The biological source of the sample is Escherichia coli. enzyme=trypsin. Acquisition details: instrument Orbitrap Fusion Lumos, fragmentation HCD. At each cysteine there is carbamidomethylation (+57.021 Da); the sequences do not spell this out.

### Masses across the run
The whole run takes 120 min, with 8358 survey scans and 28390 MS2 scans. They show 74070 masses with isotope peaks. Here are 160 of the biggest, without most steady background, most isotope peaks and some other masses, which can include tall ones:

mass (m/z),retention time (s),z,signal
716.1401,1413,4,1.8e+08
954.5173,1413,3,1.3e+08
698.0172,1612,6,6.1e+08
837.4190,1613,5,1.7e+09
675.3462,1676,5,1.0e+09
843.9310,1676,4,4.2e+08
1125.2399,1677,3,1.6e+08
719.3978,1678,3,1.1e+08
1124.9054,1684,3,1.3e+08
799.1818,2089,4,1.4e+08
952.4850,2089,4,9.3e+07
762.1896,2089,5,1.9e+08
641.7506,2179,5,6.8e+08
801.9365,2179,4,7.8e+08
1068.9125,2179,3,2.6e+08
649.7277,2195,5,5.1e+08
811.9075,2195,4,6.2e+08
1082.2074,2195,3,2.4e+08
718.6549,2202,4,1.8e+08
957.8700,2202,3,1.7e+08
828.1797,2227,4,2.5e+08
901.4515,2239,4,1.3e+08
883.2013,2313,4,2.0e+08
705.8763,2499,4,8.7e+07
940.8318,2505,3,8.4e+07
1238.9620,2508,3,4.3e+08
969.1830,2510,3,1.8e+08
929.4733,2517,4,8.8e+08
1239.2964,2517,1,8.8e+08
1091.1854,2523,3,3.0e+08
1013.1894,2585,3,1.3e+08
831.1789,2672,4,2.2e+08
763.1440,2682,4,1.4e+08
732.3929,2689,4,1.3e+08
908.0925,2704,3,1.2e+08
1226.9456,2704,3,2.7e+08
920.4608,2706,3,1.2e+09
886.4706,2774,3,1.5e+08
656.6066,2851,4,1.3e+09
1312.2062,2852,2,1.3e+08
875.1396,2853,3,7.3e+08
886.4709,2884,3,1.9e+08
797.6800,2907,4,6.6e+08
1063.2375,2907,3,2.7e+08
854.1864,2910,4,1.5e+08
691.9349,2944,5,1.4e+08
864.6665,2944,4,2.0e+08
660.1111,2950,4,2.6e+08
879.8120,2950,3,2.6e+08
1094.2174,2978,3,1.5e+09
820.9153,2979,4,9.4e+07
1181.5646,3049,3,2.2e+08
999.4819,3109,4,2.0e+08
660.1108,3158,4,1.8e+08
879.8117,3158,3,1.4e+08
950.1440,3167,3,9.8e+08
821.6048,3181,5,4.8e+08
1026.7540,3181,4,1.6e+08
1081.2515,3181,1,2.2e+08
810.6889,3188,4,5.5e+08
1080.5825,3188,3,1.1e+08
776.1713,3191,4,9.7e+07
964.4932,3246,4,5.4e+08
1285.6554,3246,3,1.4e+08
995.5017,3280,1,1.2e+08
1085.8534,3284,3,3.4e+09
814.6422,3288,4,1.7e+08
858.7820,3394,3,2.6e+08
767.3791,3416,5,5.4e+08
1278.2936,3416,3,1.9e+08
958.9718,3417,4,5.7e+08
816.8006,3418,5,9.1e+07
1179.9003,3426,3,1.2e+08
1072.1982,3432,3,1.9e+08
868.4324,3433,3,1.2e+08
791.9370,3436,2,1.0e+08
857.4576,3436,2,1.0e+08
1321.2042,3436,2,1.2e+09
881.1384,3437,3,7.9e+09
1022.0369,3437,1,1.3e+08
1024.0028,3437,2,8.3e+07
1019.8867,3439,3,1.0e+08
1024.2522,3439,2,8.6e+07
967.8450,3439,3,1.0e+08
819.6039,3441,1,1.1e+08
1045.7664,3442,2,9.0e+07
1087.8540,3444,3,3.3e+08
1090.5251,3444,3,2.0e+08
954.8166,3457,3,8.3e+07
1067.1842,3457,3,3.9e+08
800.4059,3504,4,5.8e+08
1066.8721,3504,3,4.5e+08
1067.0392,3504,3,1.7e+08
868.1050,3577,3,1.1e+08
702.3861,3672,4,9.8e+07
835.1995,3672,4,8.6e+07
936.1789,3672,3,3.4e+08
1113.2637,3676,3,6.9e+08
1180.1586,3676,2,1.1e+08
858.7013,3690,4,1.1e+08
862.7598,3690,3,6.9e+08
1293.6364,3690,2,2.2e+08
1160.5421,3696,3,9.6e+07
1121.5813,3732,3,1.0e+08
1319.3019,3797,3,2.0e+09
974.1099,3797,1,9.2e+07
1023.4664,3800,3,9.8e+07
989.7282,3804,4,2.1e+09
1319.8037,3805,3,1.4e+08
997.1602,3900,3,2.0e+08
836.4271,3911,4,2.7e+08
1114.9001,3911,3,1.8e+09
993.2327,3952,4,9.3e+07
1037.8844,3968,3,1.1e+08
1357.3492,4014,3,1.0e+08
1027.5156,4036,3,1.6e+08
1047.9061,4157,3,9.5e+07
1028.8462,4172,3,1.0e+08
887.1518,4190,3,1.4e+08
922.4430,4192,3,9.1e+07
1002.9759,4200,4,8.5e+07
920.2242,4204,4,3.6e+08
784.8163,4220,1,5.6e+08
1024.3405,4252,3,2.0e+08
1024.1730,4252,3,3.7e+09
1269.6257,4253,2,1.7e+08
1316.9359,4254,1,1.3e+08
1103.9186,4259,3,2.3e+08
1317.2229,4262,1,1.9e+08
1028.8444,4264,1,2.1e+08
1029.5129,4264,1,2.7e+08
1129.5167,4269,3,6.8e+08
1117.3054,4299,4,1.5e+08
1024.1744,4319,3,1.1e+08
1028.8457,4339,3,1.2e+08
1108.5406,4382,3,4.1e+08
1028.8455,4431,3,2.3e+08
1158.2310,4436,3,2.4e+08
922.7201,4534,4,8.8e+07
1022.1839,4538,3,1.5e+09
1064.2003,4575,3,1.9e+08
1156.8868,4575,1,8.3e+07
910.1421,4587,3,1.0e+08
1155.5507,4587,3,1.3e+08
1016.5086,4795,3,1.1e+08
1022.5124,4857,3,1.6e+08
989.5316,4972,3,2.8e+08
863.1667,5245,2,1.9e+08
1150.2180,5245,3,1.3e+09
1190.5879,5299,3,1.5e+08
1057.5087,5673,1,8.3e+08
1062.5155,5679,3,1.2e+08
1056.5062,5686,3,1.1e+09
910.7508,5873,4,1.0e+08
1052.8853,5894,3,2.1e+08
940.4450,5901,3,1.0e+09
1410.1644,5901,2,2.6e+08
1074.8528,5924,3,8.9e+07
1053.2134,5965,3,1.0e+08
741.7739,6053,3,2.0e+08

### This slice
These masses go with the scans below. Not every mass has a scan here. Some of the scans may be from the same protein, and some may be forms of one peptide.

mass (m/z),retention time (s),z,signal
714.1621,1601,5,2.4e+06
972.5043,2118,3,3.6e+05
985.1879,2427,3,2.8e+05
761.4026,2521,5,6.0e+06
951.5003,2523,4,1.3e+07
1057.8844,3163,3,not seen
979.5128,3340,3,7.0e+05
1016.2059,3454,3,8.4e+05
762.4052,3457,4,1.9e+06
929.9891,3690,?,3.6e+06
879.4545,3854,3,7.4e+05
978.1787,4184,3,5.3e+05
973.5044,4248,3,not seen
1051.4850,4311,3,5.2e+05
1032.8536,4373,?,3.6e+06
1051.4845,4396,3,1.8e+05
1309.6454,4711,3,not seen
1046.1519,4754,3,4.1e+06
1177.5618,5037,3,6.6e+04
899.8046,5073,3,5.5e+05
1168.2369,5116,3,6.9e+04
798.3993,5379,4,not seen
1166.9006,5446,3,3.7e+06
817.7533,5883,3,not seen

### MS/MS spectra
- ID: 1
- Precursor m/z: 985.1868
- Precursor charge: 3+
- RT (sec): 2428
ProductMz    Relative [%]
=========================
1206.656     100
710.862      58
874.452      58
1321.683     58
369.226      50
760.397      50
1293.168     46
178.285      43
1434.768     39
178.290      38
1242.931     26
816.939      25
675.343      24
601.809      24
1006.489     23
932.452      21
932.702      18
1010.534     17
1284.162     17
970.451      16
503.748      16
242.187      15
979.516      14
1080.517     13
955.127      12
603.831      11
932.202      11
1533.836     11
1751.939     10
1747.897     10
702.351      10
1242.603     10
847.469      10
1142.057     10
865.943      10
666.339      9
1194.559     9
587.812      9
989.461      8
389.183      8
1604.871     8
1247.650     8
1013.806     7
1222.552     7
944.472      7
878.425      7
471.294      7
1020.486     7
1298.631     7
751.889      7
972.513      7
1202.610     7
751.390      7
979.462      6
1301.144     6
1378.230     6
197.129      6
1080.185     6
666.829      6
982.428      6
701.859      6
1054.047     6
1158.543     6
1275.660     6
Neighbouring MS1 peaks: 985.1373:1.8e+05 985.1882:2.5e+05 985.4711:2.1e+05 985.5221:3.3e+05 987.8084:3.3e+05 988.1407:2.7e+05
Interpreted peaks: 1206.656: y10; 710.862: b13++; 874.452: b16++; 1321.683: y11; 369.226: y3; 760.397: b14++; 1293.168: b23++; 1434.768: y12; 816.939: b15++; 675.343: b12++; 601.809: b11++; 1006.489: b9; 1010.534: y8; 1284.162: b23-H2O++; 503.748: b9++; 979.516: p-NH3+++; 603.831: y10++; 1533.836: y13; 1751.939: y15; 1747.897: b16; 702.351: b13-NH3++; 847.469: y7; 865.943: b16-NH3++; 666.339: b12-H2O++; 989.461: b9-NH3; 1604.871: y14; 878.425: b8; 751.889: b14-NH3++; 972.513: b18++; 1202.610: b11; 751.390: b14-H2O++; 197.129: int(PV); 666.829: b12-NH3++; 701.859: b13-H2O++; 1054.047: b19++
Sequence: QAFHSAHVQPVFAVLDPVYTYTLPPR
Probability correct: 90%
From: NADPH-dependent aldehyde reductase YqhD (yqhD, Q46856)

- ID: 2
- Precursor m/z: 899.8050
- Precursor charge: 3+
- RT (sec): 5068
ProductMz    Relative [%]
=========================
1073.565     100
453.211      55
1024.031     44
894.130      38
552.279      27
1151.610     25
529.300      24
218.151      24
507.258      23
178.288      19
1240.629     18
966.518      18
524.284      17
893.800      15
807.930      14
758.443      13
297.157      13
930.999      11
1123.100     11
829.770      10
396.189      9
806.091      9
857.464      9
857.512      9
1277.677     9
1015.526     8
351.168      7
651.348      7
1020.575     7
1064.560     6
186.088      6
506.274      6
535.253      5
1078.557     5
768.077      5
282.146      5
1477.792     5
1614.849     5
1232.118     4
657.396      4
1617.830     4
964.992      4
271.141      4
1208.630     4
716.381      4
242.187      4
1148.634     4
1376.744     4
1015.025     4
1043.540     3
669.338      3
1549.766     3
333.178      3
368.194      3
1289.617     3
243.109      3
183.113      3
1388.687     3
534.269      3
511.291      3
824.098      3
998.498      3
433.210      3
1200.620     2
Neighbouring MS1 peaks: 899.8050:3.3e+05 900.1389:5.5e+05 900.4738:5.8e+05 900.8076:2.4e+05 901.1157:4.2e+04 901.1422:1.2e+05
Interpreted peaks: 1073.565: y19++; 453.211: b5; 1024.031: y18++; 894.130: p-NH3+++; 552.279: b6; 1151.610: y21++; 529.300: y5; 218.151: y2; 1240.629: b23++; 966.518: y17++; 524.284: a6; 893.800: p-H2O+++; 807.930: y14++; 758.443: y7; 930.999: y16++; 1123.100: y20++; 829.770: y23+++; 396.189: b4; 806.091: y22+++; 857.464: y15++; 857.512: y8; 1277.677: y11; 1015.526: y18-NH3++; 651.348: b7; 1020.575: y9; 1064.560: y19-H2O++; 186.088: int(AN); 535.253: b6-NH3; 282.146: b3; 1477.792: y13; 1614.849: y14; 1232.118: b23-NH3++; 657.396: y6; 271.141: int(NGV); 1208.630: y22++; 1148.634: y10; 1376.744: y12; 1015.025: y18-H2O++; 1549.766: b15; 333.178: y3; 368.194: a4; 243.109: int(ANG); 183.113: a2; 534.269: b6-H2O; 511.291: y5-H2O; 433.210: int(VDAF)
Sequence: [Gln->pyro-Glu]-QVANGVVDAFVHTVEQYVTKPVDAK
Probability correct: 99%
From: NADPH-dependent aldehyde reductase YqhD (yqhD, Q46856)

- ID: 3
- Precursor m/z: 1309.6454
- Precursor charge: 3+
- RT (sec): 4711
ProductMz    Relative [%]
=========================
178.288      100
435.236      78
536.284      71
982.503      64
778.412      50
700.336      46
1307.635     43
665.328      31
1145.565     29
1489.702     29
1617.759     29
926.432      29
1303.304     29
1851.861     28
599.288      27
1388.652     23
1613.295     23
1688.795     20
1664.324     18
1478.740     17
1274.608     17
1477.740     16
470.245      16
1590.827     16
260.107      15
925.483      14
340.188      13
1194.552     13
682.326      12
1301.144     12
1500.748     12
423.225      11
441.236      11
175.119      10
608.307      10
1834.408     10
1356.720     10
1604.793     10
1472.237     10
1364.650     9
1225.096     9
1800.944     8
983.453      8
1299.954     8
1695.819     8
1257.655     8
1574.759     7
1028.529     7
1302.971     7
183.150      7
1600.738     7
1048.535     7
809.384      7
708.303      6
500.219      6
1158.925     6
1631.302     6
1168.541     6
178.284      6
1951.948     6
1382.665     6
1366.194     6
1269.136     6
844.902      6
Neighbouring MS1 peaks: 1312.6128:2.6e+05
Interpreted peaks: no ion series assigned
Sequence: unassigned

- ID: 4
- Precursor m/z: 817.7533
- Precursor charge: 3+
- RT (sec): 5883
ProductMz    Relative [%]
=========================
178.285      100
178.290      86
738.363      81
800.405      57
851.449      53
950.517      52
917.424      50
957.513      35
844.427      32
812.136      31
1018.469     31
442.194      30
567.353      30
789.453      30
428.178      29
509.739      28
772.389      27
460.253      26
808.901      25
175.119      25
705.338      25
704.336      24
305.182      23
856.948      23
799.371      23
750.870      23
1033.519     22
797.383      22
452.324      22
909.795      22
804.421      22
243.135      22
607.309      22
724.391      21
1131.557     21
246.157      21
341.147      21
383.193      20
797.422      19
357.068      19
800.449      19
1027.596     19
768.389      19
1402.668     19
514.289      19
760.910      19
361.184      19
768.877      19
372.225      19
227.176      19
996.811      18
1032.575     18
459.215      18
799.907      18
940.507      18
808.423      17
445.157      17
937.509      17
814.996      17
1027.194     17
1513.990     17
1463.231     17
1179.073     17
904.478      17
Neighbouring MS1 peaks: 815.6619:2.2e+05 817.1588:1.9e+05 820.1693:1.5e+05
Interpreted peaks: 738.363: y6; 851.449: y7; 950.517: y8; 957.513: b9; 844.427: b8; 460.253: y4; 175.119: y1; 246.157: y2; 361.184: y3; 445.157: int(EEAD)
Sequence: MAEQSLLAIEEADVVLFMVDAR via the M+1 peak
Probability correct: 90%
From: GTPase Der (der, P0A6P6)

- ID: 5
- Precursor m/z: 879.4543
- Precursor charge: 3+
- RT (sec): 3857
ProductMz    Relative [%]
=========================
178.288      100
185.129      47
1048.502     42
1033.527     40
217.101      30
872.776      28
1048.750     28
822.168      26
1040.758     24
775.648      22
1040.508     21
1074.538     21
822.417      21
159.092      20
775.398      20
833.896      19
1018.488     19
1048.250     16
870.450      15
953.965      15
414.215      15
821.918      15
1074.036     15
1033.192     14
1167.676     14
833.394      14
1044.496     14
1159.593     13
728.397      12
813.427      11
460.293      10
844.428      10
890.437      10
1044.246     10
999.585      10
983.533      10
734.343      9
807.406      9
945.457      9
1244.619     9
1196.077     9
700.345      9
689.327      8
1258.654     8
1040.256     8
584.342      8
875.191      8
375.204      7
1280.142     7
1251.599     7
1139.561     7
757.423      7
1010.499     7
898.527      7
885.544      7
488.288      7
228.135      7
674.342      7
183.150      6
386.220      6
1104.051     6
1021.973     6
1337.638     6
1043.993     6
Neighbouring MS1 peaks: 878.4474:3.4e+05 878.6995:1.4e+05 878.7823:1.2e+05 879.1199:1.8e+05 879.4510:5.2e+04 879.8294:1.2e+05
Interpreted peaks: no ion series assigned
Sequence: no confident match

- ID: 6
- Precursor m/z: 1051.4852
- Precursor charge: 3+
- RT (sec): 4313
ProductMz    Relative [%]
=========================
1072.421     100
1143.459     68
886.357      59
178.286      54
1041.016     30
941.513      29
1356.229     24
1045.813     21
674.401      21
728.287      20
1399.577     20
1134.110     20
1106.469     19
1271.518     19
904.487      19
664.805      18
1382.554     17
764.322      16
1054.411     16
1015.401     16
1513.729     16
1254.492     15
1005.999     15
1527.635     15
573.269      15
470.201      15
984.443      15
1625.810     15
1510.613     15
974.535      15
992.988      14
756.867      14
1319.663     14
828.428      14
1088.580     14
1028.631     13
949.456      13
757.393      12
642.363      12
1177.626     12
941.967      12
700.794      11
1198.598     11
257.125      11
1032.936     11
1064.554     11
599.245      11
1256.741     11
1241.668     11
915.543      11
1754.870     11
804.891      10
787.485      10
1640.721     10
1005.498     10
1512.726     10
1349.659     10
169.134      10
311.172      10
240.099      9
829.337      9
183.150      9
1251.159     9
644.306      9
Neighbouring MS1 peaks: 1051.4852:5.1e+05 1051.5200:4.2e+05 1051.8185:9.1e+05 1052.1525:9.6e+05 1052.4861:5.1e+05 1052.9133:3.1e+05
Interpreted peaks: 1045.813: p-NH3+++; 1513.729: y14 isotope; 1527.635: b12; 1625.810: y15; 1510.613: b12-NH3; 756.867: y14++; 1177.626: y11; 804.891: y15-NH3++; 1640.721: b13; 1512.726: y14
Sequence: IAQMCLCEFCVDITSM[Oxidation]KVAERTGSSDK
Probability correct: 60%
From: Uncharacterized protein YnjA (ynjA, P76222), if the peptide is right

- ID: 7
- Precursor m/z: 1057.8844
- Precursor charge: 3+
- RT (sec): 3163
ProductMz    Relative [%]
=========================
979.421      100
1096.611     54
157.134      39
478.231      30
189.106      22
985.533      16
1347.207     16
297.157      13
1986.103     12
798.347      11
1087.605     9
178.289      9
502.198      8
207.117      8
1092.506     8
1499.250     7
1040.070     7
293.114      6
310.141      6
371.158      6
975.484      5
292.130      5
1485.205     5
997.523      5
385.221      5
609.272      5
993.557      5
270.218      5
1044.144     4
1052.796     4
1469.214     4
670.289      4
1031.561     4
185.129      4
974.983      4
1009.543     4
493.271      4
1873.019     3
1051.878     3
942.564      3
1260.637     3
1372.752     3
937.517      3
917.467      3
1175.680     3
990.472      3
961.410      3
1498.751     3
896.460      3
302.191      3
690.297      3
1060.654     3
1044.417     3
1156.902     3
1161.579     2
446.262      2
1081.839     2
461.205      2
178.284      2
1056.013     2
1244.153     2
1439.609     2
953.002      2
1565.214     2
Interpreted peaks: no ion series assigned
Sequence: not identified

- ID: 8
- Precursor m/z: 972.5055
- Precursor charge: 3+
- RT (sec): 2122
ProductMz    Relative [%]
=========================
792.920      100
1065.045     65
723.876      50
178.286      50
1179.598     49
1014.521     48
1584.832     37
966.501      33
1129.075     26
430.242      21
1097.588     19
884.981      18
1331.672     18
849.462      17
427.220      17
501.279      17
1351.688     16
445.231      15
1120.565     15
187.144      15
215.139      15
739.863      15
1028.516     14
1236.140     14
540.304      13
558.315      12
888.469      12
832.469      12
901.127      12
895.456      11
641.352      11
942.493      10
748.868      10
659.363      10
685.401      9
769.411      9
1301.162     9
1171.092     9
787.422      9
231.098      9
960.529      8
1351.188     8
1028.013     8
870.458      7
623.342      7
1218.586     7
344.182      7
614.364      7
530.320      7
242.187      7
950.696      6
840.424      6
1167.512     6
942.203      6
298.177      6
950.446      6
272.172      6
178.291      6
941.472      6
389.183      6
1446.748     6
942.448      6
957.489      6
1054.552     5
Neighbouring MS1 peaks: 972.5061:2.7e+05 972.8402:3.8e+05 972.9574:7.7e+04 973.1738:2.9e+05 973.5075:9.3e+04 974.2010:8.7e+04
Interpreted peaks: 792.920: y14++; 1065.045: y20++; 1179.598: y22++; 1014.521: y19++; 1584.832: y14; 966.501: p-H2O+++; 1129.075: y21++; 430.242: y4; 1097.588: y10; 884.981: y16++; 1331.672: b13; 849.462: y15++; 427.220: b4-H2O; 501.279: y5; 1351.688: y25++ isotope; 445.231: b4; 1120.565: y21-NH3++; 187.144: a2; 215.139: b2; 1236.140: y23++; 540.304: b5-H2O; 558.315: b5; 888.469: b8; 832.469: y8; 901.127: y25+++; 641.352: b6-H2O; 942.493: y17++; 659.363: b6; 685.401: y7; 769.411: b7-H2O; 1171.092: y22-NH3++; 787.422: b7; 231.098: int(TE); 960.529: y9; 1351.188: y25++; 870.458: b8-H2O; 1218.586: b12; 344.182: int(LTE); 614.364: y6; 530.320: a5; 298.177: b3-H2O; 389.183: int(PYQ); 957.489: b9-H2O
Sequence: TLTELTQTSGDALPYQVHQFAIAPASR
Probability correct: 99%
From: tRNA dimethylallyltransferase (miaA, Q8XDN3)

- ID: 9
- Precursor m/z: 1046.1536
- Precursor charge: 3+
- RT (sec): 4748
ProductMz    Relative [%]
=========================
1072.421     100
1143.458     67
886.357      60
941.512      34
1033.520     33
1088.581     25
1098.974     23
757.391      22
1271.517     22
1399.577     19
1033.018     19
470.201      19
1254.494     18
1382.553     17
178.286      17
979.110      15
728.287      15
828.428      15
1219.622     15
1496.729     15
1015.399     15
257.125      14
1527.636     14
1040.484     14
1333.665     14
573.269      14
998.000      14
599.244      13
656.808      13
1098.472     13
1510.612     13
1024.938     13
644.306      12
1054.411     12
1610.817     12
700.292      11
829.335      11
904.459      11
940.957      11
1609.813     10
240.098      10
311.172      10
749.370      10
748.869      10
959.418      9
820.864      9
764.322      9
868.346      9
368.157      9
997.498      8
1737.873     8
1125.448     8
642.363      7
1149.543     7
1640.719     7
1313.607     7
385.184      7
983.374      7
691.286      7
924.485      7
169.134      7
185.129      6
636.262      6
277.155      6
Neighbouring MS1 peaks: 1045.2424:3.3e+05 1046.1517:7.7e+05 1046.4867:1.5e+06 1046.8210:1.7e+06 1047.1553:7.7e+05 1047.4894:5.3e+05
Interpreted peaks: 1496.729: y14; 1527.636: b12; 1040.484: p-NH3+++; 1510.612: b12-NH3; 1610.817: y15 isotope; 1609.813: y15; 749.370: y14++ isotope; 748.869: y14++; 1640.719: b13; 1313.607: b22-H2O++; 185.129: b2
Sequence: IAQMCLCEFCVDITSMKVAERTGSSDK
Probability correct: 60%
From: Uncharacterized protein YnjA (ynjA, P76222), if the peptide is right

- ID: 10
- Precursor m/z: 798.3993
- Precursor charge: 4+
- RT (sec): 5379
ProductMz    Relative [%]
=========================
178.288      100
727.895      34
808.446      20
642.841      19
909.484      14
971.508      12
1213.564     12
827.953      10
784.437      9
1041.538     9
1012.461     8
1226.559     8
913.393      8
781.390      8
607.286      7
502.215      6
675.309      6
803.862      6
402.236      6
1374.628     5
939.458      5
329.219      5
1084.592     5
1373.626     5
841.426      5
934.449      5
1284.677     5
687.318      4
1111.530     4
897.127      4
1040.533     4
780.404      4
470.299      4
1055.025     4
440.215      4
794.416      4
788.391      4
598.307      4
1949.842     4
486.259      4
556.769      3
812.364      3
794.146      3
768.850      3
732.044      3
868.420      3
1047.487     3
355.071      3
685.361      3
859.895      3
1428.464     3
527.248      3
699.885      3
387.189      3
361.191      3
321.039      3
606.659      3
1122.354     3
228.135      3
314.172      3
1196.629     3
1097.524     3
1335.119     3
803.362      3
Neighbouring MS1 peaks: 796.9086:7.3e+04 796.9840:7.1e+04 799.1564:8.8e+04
Interpreted peaks: 727.895: y14++; 808.446: y8; 642.841: y12++; 909.484: y17++; 971.508: y9; 827.953: y16++; 784.437: y15++; 1012.461: b10; 1226.559: b12; 913.393: b9; 502.215: b5; 1374.628: b13 isotope; 1084.592: y10; 1373.626: b13; 1284.677: y12; 1111.530: b11; 897.127: y25+++; 1040.533: y19++; 598.307: y6; 486.259: y9++; 794.146: p-NH3++++; 387.189: b4; 606.659: y17+++; 228.135: int(GLG); 314.172: int(VVD)
Sequence: TDGLDPDQAVVDFYSLGLGE[Methyl]IYPIAASHGR
Probability correct: 85%
From: GTPase Der (der, P0A6P6)

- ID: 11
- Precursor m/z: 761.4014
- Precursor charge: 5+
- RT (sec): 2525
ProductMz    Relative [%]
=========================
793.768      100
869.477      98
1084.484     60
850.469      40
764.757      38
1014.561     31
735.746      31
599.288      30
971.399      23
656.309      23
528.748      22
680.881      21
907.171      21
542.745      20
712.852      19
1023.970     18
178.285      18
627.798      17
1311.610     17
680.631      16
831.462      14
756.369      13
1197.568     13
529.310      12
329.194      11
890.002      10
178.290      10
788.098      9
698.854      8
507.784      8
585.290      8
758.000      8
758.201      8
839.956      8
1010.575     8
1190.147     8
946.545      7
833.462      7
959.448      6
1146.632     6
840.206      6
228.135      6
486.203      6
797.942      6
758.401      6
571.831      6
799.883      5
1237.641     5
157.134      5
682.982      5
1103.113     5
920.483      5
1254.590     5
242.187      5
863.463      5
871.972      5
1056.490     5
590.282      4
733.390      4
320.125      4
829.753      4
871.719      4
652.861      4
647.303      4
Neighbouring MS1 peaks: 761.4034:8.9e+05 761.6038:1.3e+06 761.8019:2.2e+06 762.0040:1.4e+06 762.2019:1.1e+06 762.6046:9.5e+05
Interpreted peaks: 793.768: y23+++; 869.477: y26+++; 1084.484: b11; 850.469: y25+++; 764.757: y22+++; 1014.561: y10; 735.746: y21+++; 599.288: b12++; 971.399: b10; 656.309: b14++; 907.171: y27+++; 542.745: b11++; 712.852: b15++; 627.798: b13++; 1311.610: b14; 831.462: y24+++; 756.369: b16++; 1197.568: b12; 529.310: y5; 329.194: y3; 890.002: y17++; 507.784: y10++; 758.000: p-NH3^5; 758.201: p-NH3^5 isotope; 1010.575: y19++; 1190.147: y23++; 946.545: y18++; 833.462: y16++; 1146.632: y22++; 228.135: int(GGI); 486.203: b10++; 797.942: y15++; 758.401: p-NH3^5 2nd isotope; 571.831: y11++; 799.883: b17++; 1103.113: y21++; 1254.590: b13; 242.187: int(LK); 1056.490: a11; 590.282: b12-H2O++; 320.125: b3; 647.303: b14-H2O++
Sequence: DGFQSNHAGGILGGISSGQQIIAHMALKPTSSITVPGR
Probability correct: 90%
From: Chorismate synthase (aroC, P63610)

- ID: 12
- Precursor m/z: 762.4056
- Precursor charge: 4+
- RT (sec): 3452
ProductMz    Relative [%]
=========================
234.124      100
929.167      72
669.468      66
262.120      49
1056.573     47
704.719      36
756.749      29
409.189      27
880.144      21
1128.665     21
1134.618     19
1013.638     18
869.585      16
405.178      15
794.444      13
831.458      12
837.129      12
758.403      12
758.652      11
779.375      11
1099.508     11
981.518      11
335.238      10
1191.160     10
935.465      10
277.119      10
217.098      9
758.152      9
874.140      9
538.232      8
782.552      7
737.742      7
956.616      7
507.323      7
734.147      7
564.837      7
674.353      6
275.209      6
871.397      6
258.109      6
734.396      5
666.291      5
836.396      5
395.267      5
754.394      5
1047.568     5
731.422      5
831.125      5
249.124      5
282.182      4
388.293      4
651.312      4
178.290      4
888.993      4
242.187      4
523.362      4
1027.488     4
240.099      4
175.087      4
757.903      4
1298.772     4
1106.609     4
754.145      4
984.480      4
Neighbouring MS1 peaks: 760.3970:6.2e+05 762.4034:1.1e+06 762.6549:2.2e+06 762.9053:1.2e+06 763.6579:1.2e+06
Interpreted peaks: 234.124: a2; 929.167: y26+++; 669.468: y6; 262.120: b2; 1056.573: y20++; 704.719: y20+++; 756.749: y22+++; 409.189: b3; 880.144: y25+++; 1128.665: y11; 1134.618: y22++; 1013.638: y10; 869.585: y8; 405.178: int(FEQ); 794.444: y23+++; 837.129: y24+++; 758.403: p-NH3++++ isotope; 758.652: p-NH3++++ 2nd isotope; 779.375: b6; 335.238: y6++; 1191.160: y23++; 935.465: b8; 277.119: int(FE); 758.152: p-NH3++++; 538.232: b4; 782.552: y7; 737.742: y21+++; 956.616: y9; 507.323: y10++; 564.837: y11++; 275.209: y2; 258.109: int(EQ); 666.291: b5; 836.396: b7; 395.267: int(IPAL); 1047.568: y20-H2O++; 731.422: y14++; 249.124: int(FE-CO); 282.182: int(IPA); 388.293: y3; 651.312: int(PTHLSD); 888.993: y17++; 242.187: int(LK); 523.362: int(PALLK); 240.099: int(EQ-H2O); 757.903: p-H2O++++; 1298.772: y13
Sequence: NFFEQLGVPTHLSDYGLDGSSIPALLKK
Probability correct: 99%
From: NADPH-dependent aldehyde reductase YqhD (yqhD, Q46856)

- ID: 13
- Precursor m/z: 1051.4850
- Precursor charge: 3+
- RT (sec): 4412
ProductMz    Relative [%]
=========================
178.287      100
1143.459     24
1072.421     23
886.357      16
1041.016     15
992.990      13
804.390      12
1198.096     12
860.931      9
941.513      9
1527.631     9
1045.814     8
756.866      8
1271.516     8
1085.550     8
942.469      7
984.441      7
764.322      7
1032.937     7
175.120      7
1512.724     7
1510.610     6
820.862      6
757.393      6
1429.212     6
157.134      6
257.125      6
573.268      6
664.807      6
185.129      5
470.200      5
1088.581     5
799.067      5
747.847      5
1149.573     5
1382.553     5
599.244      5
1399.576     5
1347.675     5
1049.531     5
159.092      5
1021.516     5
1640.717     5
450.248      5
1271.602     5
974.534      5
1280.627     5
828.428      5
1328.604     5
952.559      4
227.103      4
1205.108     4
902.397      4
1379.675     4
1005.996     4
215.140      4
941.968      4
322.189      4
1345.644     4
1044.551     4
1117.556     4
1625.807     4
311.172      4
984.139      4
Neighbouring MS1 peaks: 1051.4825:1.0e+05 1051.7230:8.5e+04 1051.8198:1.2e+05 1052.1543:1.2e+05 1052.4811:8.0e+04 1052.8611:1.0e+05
Interpreted peaks: 1527.631: b12; 1045.814: p-NH3+++; 756.866: y14++; 1512.724: y14; 1510.610: b12-NH3; 157.134: a2; 185.129: b2; 1049.531: y10; 1640.717: b13; 1625.807: y15
Sequence: IAQMCLCEFCVDITSM[Oxidation]KVAERTGSSDK
Probability correct: 60%
From: Uncharacterized protein YnjA (ynjA, P76222), if the peptide is right

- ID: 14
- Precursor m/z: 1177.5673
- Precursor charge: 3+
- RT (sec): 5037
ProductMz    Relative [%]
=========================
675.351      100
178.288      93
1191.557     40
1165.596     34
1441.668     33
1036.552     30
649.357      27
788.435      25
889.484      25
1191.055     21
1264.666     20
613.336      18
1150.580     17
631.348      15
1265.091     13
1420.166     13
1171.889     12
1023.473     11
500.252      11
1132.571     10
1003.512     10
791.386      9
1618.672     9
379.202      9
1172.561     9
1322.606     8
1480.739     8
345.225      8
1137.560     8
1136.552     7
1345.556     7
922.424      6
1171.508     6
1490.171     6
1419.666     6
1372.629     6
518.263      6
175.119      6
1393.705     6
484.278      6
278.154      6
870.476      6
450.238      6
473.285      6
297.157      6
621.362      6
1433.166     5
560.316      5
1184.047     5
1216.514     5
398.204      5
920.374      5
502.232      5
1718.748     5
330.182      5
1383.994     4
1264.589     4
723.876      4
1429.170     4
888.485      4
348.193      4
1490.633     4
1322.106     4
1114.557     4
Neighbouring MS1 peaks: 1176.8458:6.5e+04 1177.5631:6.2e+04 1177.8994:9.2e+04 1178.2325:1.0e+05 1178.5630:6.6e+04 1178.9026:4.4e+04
Interpreted peaks: 675.351: y6; 1191.557: y20++ isotope; 1165.596: y10; 1441.668: y25++; 1036.552: y9; 649.357: b6; 788.435: y7; 889.484: y8; 1191.055: y20++; 1264.666: y11; 1150.580: b11; 631.348: b6-H2O; 1265.091: y21++ isotope; 1171.889: p-NH3+++; 1132.571: b11-H2O; 1003.512: b10; 379.202: y3; 1322.606: y22++ isotope; 1480.739: y13; 518.263: b5-H2O; 1393.705: y12; 278.154: y2; 870.476: b9-H2O; 450.238: y4; 297.157: int(PQA); 621.362: a6; 1433.166: y25-NH3++; 398.204: int(PQAT); 502.232: int(PAADF); 330.182: b3-H2O; 1264.589: y21++; 888.485: b9; 348.193: b3; 1322.106: y22++
Sequence: FSLSTLPAADFPNLDDW[Dioxidation]QSEVEFTLPQATMK
Probability correct: 80%
From: Beta sliding clamp (dnaN, P0A990), if the peptide is right

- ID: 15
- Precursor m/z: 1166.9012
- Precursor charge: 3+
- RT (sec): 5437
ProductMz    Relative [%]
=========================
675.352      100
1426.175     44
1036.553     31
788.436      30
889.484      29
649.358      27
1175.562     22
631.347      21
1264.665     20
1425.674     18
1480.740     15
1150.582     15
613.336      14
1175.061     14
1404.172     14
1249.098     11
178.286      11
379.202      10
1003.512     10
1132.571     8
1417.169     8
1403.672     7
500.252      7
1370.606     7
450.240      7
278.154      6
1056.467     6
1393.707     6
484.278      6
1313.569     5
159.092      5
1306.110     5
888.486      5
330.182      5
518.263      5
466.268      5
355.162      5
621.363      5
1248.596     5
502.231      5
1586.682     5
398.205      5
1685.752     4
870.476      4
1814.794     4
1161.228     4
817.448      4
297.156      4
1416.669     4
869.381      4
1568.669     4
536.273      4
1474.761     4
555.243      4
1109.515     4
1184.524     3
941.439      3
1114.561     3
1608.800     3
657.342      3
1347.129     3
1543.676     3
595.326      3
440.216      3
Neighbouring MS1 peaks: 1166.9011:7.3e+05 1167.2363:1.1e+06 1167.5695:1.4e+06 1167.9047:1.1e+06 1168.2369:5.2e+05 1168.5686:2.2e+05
Interpreted peaks: 675.352: y6; 1426.175: y25++ isotope; 1036.553: y9; 788.436: y7; 889.484: y8; 649.358: b6; 1175.562: y20++ isotope; 631.347: b6-H2O; 1264.665: y11; 1425.674: y25++; 1480.740: y13; 1150.582: b11; 1175.061: y20++; 1249.098: y21++ isotope; 379.202: y3; 1003.512: b10; 1132.571: b11-H2O; 1417.169: y25-NH3++; 450.240: y4; 278.154: y2; 1393.707: y12; 159.092: imm(W); 1306.110: y22++; 888.486: b9; 330.182: b3-H2O; 518.263: b5-H2O; 355.162: int(PAAD); 621.363: a6; 1248.596: y21++; 502.231: int(PAADF); 398.205: int(PQAT); 870.476: b9-H2O; 1161.228: p-NH3+++; 817.448: b8; 297.156: int(PQA); 1416.669: y25-H2O++; 536.273: b5; 1474.761: b14; 555.243: int(PNLDD); 1608.800: y14; 657.342: y6-H2O; 440.216: int(PNLD)
Sequence: FSLSTLPAADFPNLDDWQSEVEFTLPQATMK
Probability correct: 99%
From: Beta sliding clamp (dnaN, P0A990)

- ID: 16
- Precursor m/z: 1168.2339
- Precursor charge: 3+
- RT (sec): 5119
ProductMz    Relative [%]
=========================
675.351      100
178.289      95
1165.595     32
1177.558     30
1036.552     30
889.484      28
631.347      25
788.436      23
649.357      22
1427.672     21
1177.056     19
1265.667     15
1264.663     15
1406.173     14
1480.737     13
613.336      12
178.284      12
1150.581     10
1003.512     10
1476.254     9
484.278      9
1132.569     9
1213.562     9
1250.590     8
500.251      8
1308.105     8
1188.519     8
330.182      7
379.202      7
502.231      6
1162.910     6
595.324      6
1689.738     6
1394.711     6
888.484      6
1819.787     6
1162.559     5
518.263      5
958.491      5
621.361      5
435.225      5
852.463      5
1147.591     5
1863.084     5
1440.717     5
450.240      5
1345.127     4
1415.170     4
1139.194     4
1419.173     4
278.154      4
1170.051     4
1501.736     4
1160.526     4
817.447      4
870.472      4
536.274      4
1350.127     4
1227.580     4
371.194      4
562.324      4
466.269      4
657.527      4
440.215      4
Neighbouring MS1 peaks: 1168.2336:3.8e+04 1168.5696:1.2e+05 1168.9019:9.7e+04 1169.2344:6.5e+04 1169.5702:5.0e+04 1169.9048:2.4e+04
Relative to scan 15, this peptide measures about 4.00 Da heavier. The peaks in common include that scan's y3, y4, y6, y7, y8, y9, y11 and y13. Moved by the same mass, divided by the ion's charge: scan 15's y20++ to 1177.056, y21++ to 1250.590, y22++ to 1308.105, y25++ to 1427.672.
Interpreted peaks: 675.351: y6; 1165.595: y10; 1177.558: y20++ isotope; 1036.552: y9; 889.484: y8; 631.347: b6-H2O; 788.436: y7; 649.357: b6; 1427.672: y25++; 1177.056: y20++; 1265.667: y11 isotope; 1264.663: y11; 1480.737: y13; 1150.581: b11; 1003.512: b10; 1132.569: b11-H2O; 1250.590: y21++; 1308.105: y22++; 330.182: b3-H2O; 379.202: y3; 502.231: int(PAADF); 888.484: b9; 1162.559: p-NH3+++; 518.263: b5-H2O; 621.361: a6; 435.225: b4; 1147.591: y10-H2O; 450.240: y4; 278.154: y2; 817.447: b8; 870.472: b9-H2O; 536.274: b5; 440.215: int(PNLD)
Sequence: FSLSTLPAADFPNLDDW[Trp->Kynurenin]QSEVEFTLPQATMK
Probability correct: 80%
From: Beta sliding clamp (dnaN, P0A990), if the peptide is right

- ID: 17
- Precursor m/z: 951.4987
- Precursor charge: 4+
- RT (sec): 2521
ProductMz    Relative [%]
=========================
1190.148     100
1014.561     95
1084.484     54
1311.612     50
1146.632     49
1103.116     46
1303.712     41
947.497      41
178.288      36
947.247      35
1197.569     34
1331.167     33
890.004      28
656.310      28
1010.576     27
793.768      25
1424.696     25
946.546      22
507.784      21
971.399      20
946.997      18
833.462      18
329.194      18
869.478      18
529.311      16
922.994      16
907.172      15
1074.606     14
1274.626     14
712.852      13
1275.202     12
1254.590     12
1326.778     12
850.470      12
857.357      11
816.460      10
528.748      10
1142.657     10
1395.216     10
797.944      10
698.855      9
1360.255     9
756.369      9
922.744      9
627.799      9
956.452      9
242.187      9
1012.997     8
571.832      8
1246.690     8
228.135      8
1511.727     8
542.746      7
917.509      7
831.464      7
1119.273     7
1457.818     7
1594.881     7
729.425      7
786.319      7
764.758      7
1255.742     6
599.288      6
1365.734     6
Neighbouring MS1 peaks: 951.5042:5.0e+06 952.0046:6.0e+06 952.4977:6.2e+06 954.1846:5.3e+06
The same neutral mass as scan 11, in a different charge state and at about the same time. Shared peaks include scan 11's y22++, y22+++, y23++, y23+++, y24+++, y25+++, y26+++ and y27+++.
Interpreted peaks: 1190.148: y23++; 1014.561: y10; 1084.484: b11; 1311.612: b14; 1146.632: y22++; 1103.116: y21++; 1303.712: y26++; 947.497: p-NH3++++ isotope; 947.247: p-NH3++++; 1197.569: b12; 1331.167: b27++; 890.004: y17++; 656.310: b14++; 1010.576: y19++; 793.768: y23+++; 1424.696: b15; 946.546: y18++; 507.784: y10++; 971.399: b10; 946.997: p-H2O++++; 833.462: y16++; 329.194: y3; 869.478: y26+++; 529.311: y5; 922.994: y37++++ isotope; 907.172: y27+++; 1074.606: y20++; 1274.626: b26++; 712.852: b15++; 1275.202: y25++; 1254.590: b13; 1326.778: y13; 850.470: y25+++; 857.357: b8; 816.460: y8; 1142.657: y11; 1395.216: b28++; 797.944: y15++; 1360.255: y27++; 756.369: b16++; 922.744: y37++++; 627.799: b13++; 956.452: b20++; 242.187: int(LK); 1012.997: b21++; 571.832: y11++; 1246.690: y24++; 228.135: int(GGI); 1511.727: b16; 542.746: b11++; 917.509: y9; 831.464: y24+++; 1119.273: y34+++; 1457.818: y14; 1594.881: y15; 729.425: y7; 786.319: b7; 764.758: y22+++; 1255.742: y12; 599.288: b12++
Sequence: DGFQSNHAGGILGGISSGQQIIAHMALKPTSSITVPGR
Probability correct: 99%
From: Chorismate synthase (aroC, P63610)

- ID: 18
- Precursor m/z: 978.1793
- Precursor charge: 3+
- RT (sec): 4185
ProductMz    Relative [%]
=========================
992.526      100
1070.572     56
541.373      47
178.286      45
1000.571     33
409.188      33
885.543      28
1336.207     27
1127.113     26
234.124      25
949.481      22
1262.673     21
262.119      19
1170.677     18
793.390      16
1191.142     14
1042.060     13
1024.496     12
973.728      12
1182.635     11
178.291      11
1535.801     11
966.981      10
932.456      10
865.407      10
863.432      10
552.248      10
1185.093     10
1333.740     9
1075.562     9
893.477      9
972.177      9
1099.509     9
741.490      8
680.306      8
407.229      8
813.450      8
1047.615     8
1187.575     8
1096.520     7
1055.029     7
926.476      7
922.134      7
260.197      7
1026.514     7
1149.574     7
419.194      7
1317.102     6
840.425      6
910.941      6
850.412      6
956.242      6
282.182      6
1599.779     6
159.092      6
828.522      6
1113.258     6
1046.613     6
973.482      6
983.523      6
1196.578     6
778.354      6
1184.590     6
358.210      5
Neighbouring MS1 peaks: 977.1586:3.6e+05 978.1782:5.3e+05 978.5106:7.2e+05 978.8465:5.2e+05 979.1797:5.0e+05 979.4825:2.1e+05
Interpreted peaks: 992.526: y19++; 1070.572: y21++; 541.373: y5; 1000.571: y10; 409.188: b3; 885.543: y9; 1336.207: y25++; 1127.113: y22++; 234.124: a2; 949.481: b8; 1262.673: y24++; 262.119: b2; 1170.677: y12; 793.390: b6; 1191.142: y23++; 1042.060: y20++; 1024.496: b18++; 1182.635: y23-NH3++; 1535.801: y15; 966.981: b17++; 932.456: b8-NH3; 552.248: b4; 1333.740: y13; 893.477: y17++; 972.177: p-H2O+++; 741.490: y7; 680.306: b5; 1187.575: b22-H2O++; 1096.520: b20++; 260.197: y2; 419.194: int(FE[Methyl]Q); 850.412: b7; 282.182: int(IPA); 1599.779: b14; 828.522: y8; 1196.578: b22++
Sequence: NFFE[Methyl]QLGVPTHLSDYGLDGSSIPALLK
Probability correct: 90%
From: NADPH-dependent aldehyde reductase YqhD (yqhD, Q46856)

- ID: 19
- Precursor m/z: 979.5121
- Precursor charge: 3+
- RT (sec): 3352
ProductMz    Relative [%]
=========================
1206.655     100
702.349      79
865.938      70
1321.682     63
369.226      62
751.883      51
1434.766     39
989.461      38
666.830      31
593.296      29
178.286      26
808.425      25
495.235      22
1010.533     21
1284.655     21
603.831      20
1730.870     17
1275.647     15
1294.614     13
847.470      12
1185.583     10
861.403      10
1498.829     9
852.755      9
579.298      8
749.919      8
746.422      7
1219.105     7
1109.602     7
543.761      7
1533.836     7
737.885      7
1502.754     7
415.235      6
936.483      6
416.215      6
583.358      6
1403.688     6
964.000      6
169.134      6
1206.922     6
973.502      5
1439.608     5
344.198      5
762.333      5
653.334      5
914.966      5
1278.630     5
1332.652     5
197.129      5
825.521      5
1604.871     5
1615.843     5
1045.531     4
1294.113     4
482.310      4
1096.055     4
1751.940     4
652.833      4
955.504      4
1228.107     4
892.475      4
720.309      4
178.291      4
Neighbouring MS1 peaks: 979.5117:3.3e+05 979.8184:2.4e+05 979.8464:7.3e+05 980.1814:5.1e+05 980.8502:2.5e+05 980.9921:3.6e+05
Against scan 1, this peptide measures about 17.02 Da lighter. The peaks in common include scan 1's y8, y10, y10++, y11, y12, y13, y14 and y15. Shifted by that mass, divided by the ion's charge: that scan's b8 to 861.403, b9 to 989.461, b9++ to 495.235, b11 to 1185.583, b11++ to 593.296.
Interpreted peaks: 1206.655: y10; 702.349: b13++; 865.938: b16++; 1321.682: y11; 369.226: y3; 751.883: b14++; 1434.766: y12; 989.461: b9; 666.830: b12++; 593.296: b11++; 808.425: b15++; 495.235: b9++; 1010.533: y8; 1284.655: b23++; 603.831: y10++; 1730.870: b16; 1275.647: b23-H2O++; 847.470: y7; 1185.583: b11; 861.403: b8; 746.422: y6; 1219.105: b22-H2O++; 1109.602: y9; 543.761: b10++; 1533.836: y13; 1502.754: b14; 415.235: y7-H2O++; 583.358: y5; 1403.688: b13; 964.000: b18++; 169.134: int(PV-CO); 973.502: p-H2O+++; 344.198: int(PVF); 762.333: b7; 653.334: y11-NH3++ isotope; 1332.652: b12; 197.129: int(PV); 1604.871: y14; 1615.843: b15; 1045.531: b19++; 482.310: y4; 1096.055: b20++; 1751.940: y15; 652.833: y11-NH3++; 1228.107: b22++
Sequence: [Gln->pyro-Glu]-QAFHSAHVQPVFAVLDPVYTYTLPPR
Probability correct: 99%
From: NADPH-dependent aldehyde reductase YqhD (yqhD, Q46856)

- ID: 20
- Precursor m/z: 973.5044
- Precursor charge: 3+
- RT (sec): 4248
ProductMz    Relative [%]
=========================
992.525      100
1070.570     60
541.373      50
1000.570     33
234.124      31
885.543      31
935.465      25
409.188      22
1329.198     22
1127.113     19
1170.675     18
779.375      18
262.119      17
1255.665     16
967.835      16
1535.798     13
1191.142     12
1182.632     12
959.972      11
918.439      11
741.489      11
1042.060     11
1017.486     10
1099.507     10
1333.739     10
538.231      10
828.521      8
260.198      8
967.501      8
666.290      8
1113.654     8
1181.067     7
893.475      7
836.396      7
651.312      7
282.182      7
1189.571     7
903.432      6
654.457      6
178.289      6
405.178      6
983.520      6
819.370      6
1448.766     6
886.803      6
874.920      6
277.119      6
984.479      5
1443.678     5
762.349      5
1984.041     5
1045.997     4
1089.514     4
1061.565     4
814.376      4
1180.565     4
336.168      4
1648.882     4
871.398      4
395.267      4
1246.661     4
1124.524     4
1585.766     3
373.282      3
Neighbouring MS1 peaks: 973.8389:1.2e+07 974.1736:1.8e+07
Compared with scan 18, this peptide measures about 14.02 Da lighter. Recurring here: that scan's y13, y15, y17++, y19++, y20++, y21++, y22++ and y23++. Moved by the same mass: that scan's b4 to 538.231, b5 to 666.290, b6 to 779.375, b7 to 836.396, b8 to 935.465.
Interpreted peaks: 992.525: y19++; 1070.570: y21++; 541.373: y5; 1000.570: y10; 234.124: a2; 885.543: y9; 935.465: b8; 409.188: b3; 1329.198: y25++; 1127.113: y22++; 1170.675: y12; 779.375: b6; 262.119: b2; 1255.665: y24++; 967.835: p-NH3+++; 1535.798: y15; 1191.142: y23++; 1182.632: y23-NH3++; 959.972: b17++; 918.439: b8-NH3; 741.489: y7; 1042.060: y20++; 1017.486: b18++; 1333.739: y13; 538.231: b4; 828.521: y8; 260.198: y2; 967.501: p-H2O+++; 666.290: b5; 1113.654: y11; 1181.067: b22-NH3++; 893.475: y17++; 836.396: b7; 651.312: int(PTHLSD); 282.182: int(IPA); 1189.571: b22++; 903.432: b16++; 654.457: y6; 405.178: int(FEQ); 983.520: y19-H2O++; 819.370: b7-NH3; 1448.766: y14; 874.920: b15++; 277.119: int(FE); 762.349: b6-NH3; 1984.041: y19; 1045.997: b19++; 1089.514: b20++; 1061.565: y21-H2O++; 1180.565: b22-H2O++; 336.168: int(PTH); 1648.882: y16; 395.267: int(IPAL); 1246.661: y24-H2O++; 1124.524: b21-NH3++; 1585.766: b14; 373.282: y3
Sequence: NFFEQLGVPTHLSDYGLDGSSIPALLK
Probability correct: 99%
From: NADPH-dependent aldehyde reductase YqhD (yqhD, Q46856)

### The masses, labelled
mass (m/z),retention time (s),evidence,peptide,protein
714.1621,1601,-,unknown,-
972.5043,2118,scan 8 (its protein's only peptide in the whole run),TLTELTQTSGDALPYQVHQFAIAPASR,miaA (rests on one peptide)
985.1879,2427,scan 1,QAFHSAHVQPVFAVLDPVYTYTLPPR,yqhD
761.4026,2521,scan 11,DGFQSNHAGGILGGISSGQQIIAHMALKPTSSITVPGR,aroC
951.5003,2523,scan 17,DGFQSNHAGGILGGISSGQQIIAHMALKPTSSITVPGR,aroC
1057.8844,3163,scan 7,unknown,-
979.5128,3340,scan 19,[Gln->pyro-Glu]-QAFHSAHVQPVFAVLDPVYTYTLPPR,yqhD
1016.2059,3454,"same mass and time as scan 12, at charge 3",NFFEQLGVPTHLSDYGLDGSSIPALLKK,yqhD
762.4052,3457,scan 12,NFFEQLGVPTHLSDYGLDGSSIPALLKK,yqhD
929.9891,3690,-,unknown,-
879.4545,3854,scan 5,unknown,-
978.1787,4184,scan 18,NFFE[Methyl]QLGVPTHLSDYGLDGSSIPALLK,yqhD
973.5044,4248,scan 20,NFFEQLGVPTHLSDYGLDGSSIPALLK,yqhD
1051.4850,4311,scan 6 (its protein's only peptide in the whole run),IAQMCLCEFCVDITSM[Oxidation]KVAERTGSSDK (uncertain),"ynjA, if the peptide is right (rests on one peptide)"
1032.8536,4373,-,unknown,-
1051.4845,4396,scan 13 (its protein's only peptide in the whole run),IAQMCLCEFCVDITSM[Oxidation]KVAERTGSSDK (uncertain),"ynjA, if the peptide is right (rests on one peptide)"
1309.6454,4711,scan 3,unknown,-
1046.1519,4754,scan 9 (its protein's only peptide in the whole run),IAQMCLCEFCVDITSMKVAERTGSSDK (uncertain),"ynjA, if the peptide is right (rests on one peptide)"
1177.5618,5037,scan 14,FSLSTLPAADFPNLDDW[Dioxidation]QSEVEFTLPQATMK (uncertain),"dnaN, if the peptide is right"
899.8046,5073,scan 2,[Gln->pyro-Glu]-QVANGVVDAFVHTVEQYVTKPVDAK,yqhD
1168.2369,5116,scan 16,FSLSTLPAADFPNLDDW[Trp->Kynurenin]QSEVEFTLPQATMK (uncertain),"dnaN, if the peptide is right"
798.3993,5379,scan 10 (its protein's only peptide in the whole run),TDGLDPDQAVVDFYSLGLGE[Methyl]IYPIAASHGR,der (rests on one peptide)
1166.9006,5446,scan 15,FSLSTLPAADFPNLDDWQSEVEFTLPQATMK,dnaN
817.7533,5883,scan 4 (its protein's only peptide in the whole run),MAEQSLLAIEEADVVLFMVDAR via the M+1 peak,der (rests on one peptide)

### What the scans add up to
- Scans 1, 2, 12, 18, 19 and 20: 4 peptides of NADPH-dependent aldehyde reductase YqhD (yqhD, Q46856). These scans cover residues 161-211 and 332-359 of its 387 residues.
- Scans 4 and 10: 2 peptides of GTPase Der (der, P0A6P6). These scans cover residues 71-92 and 120-149 of its 490 residues.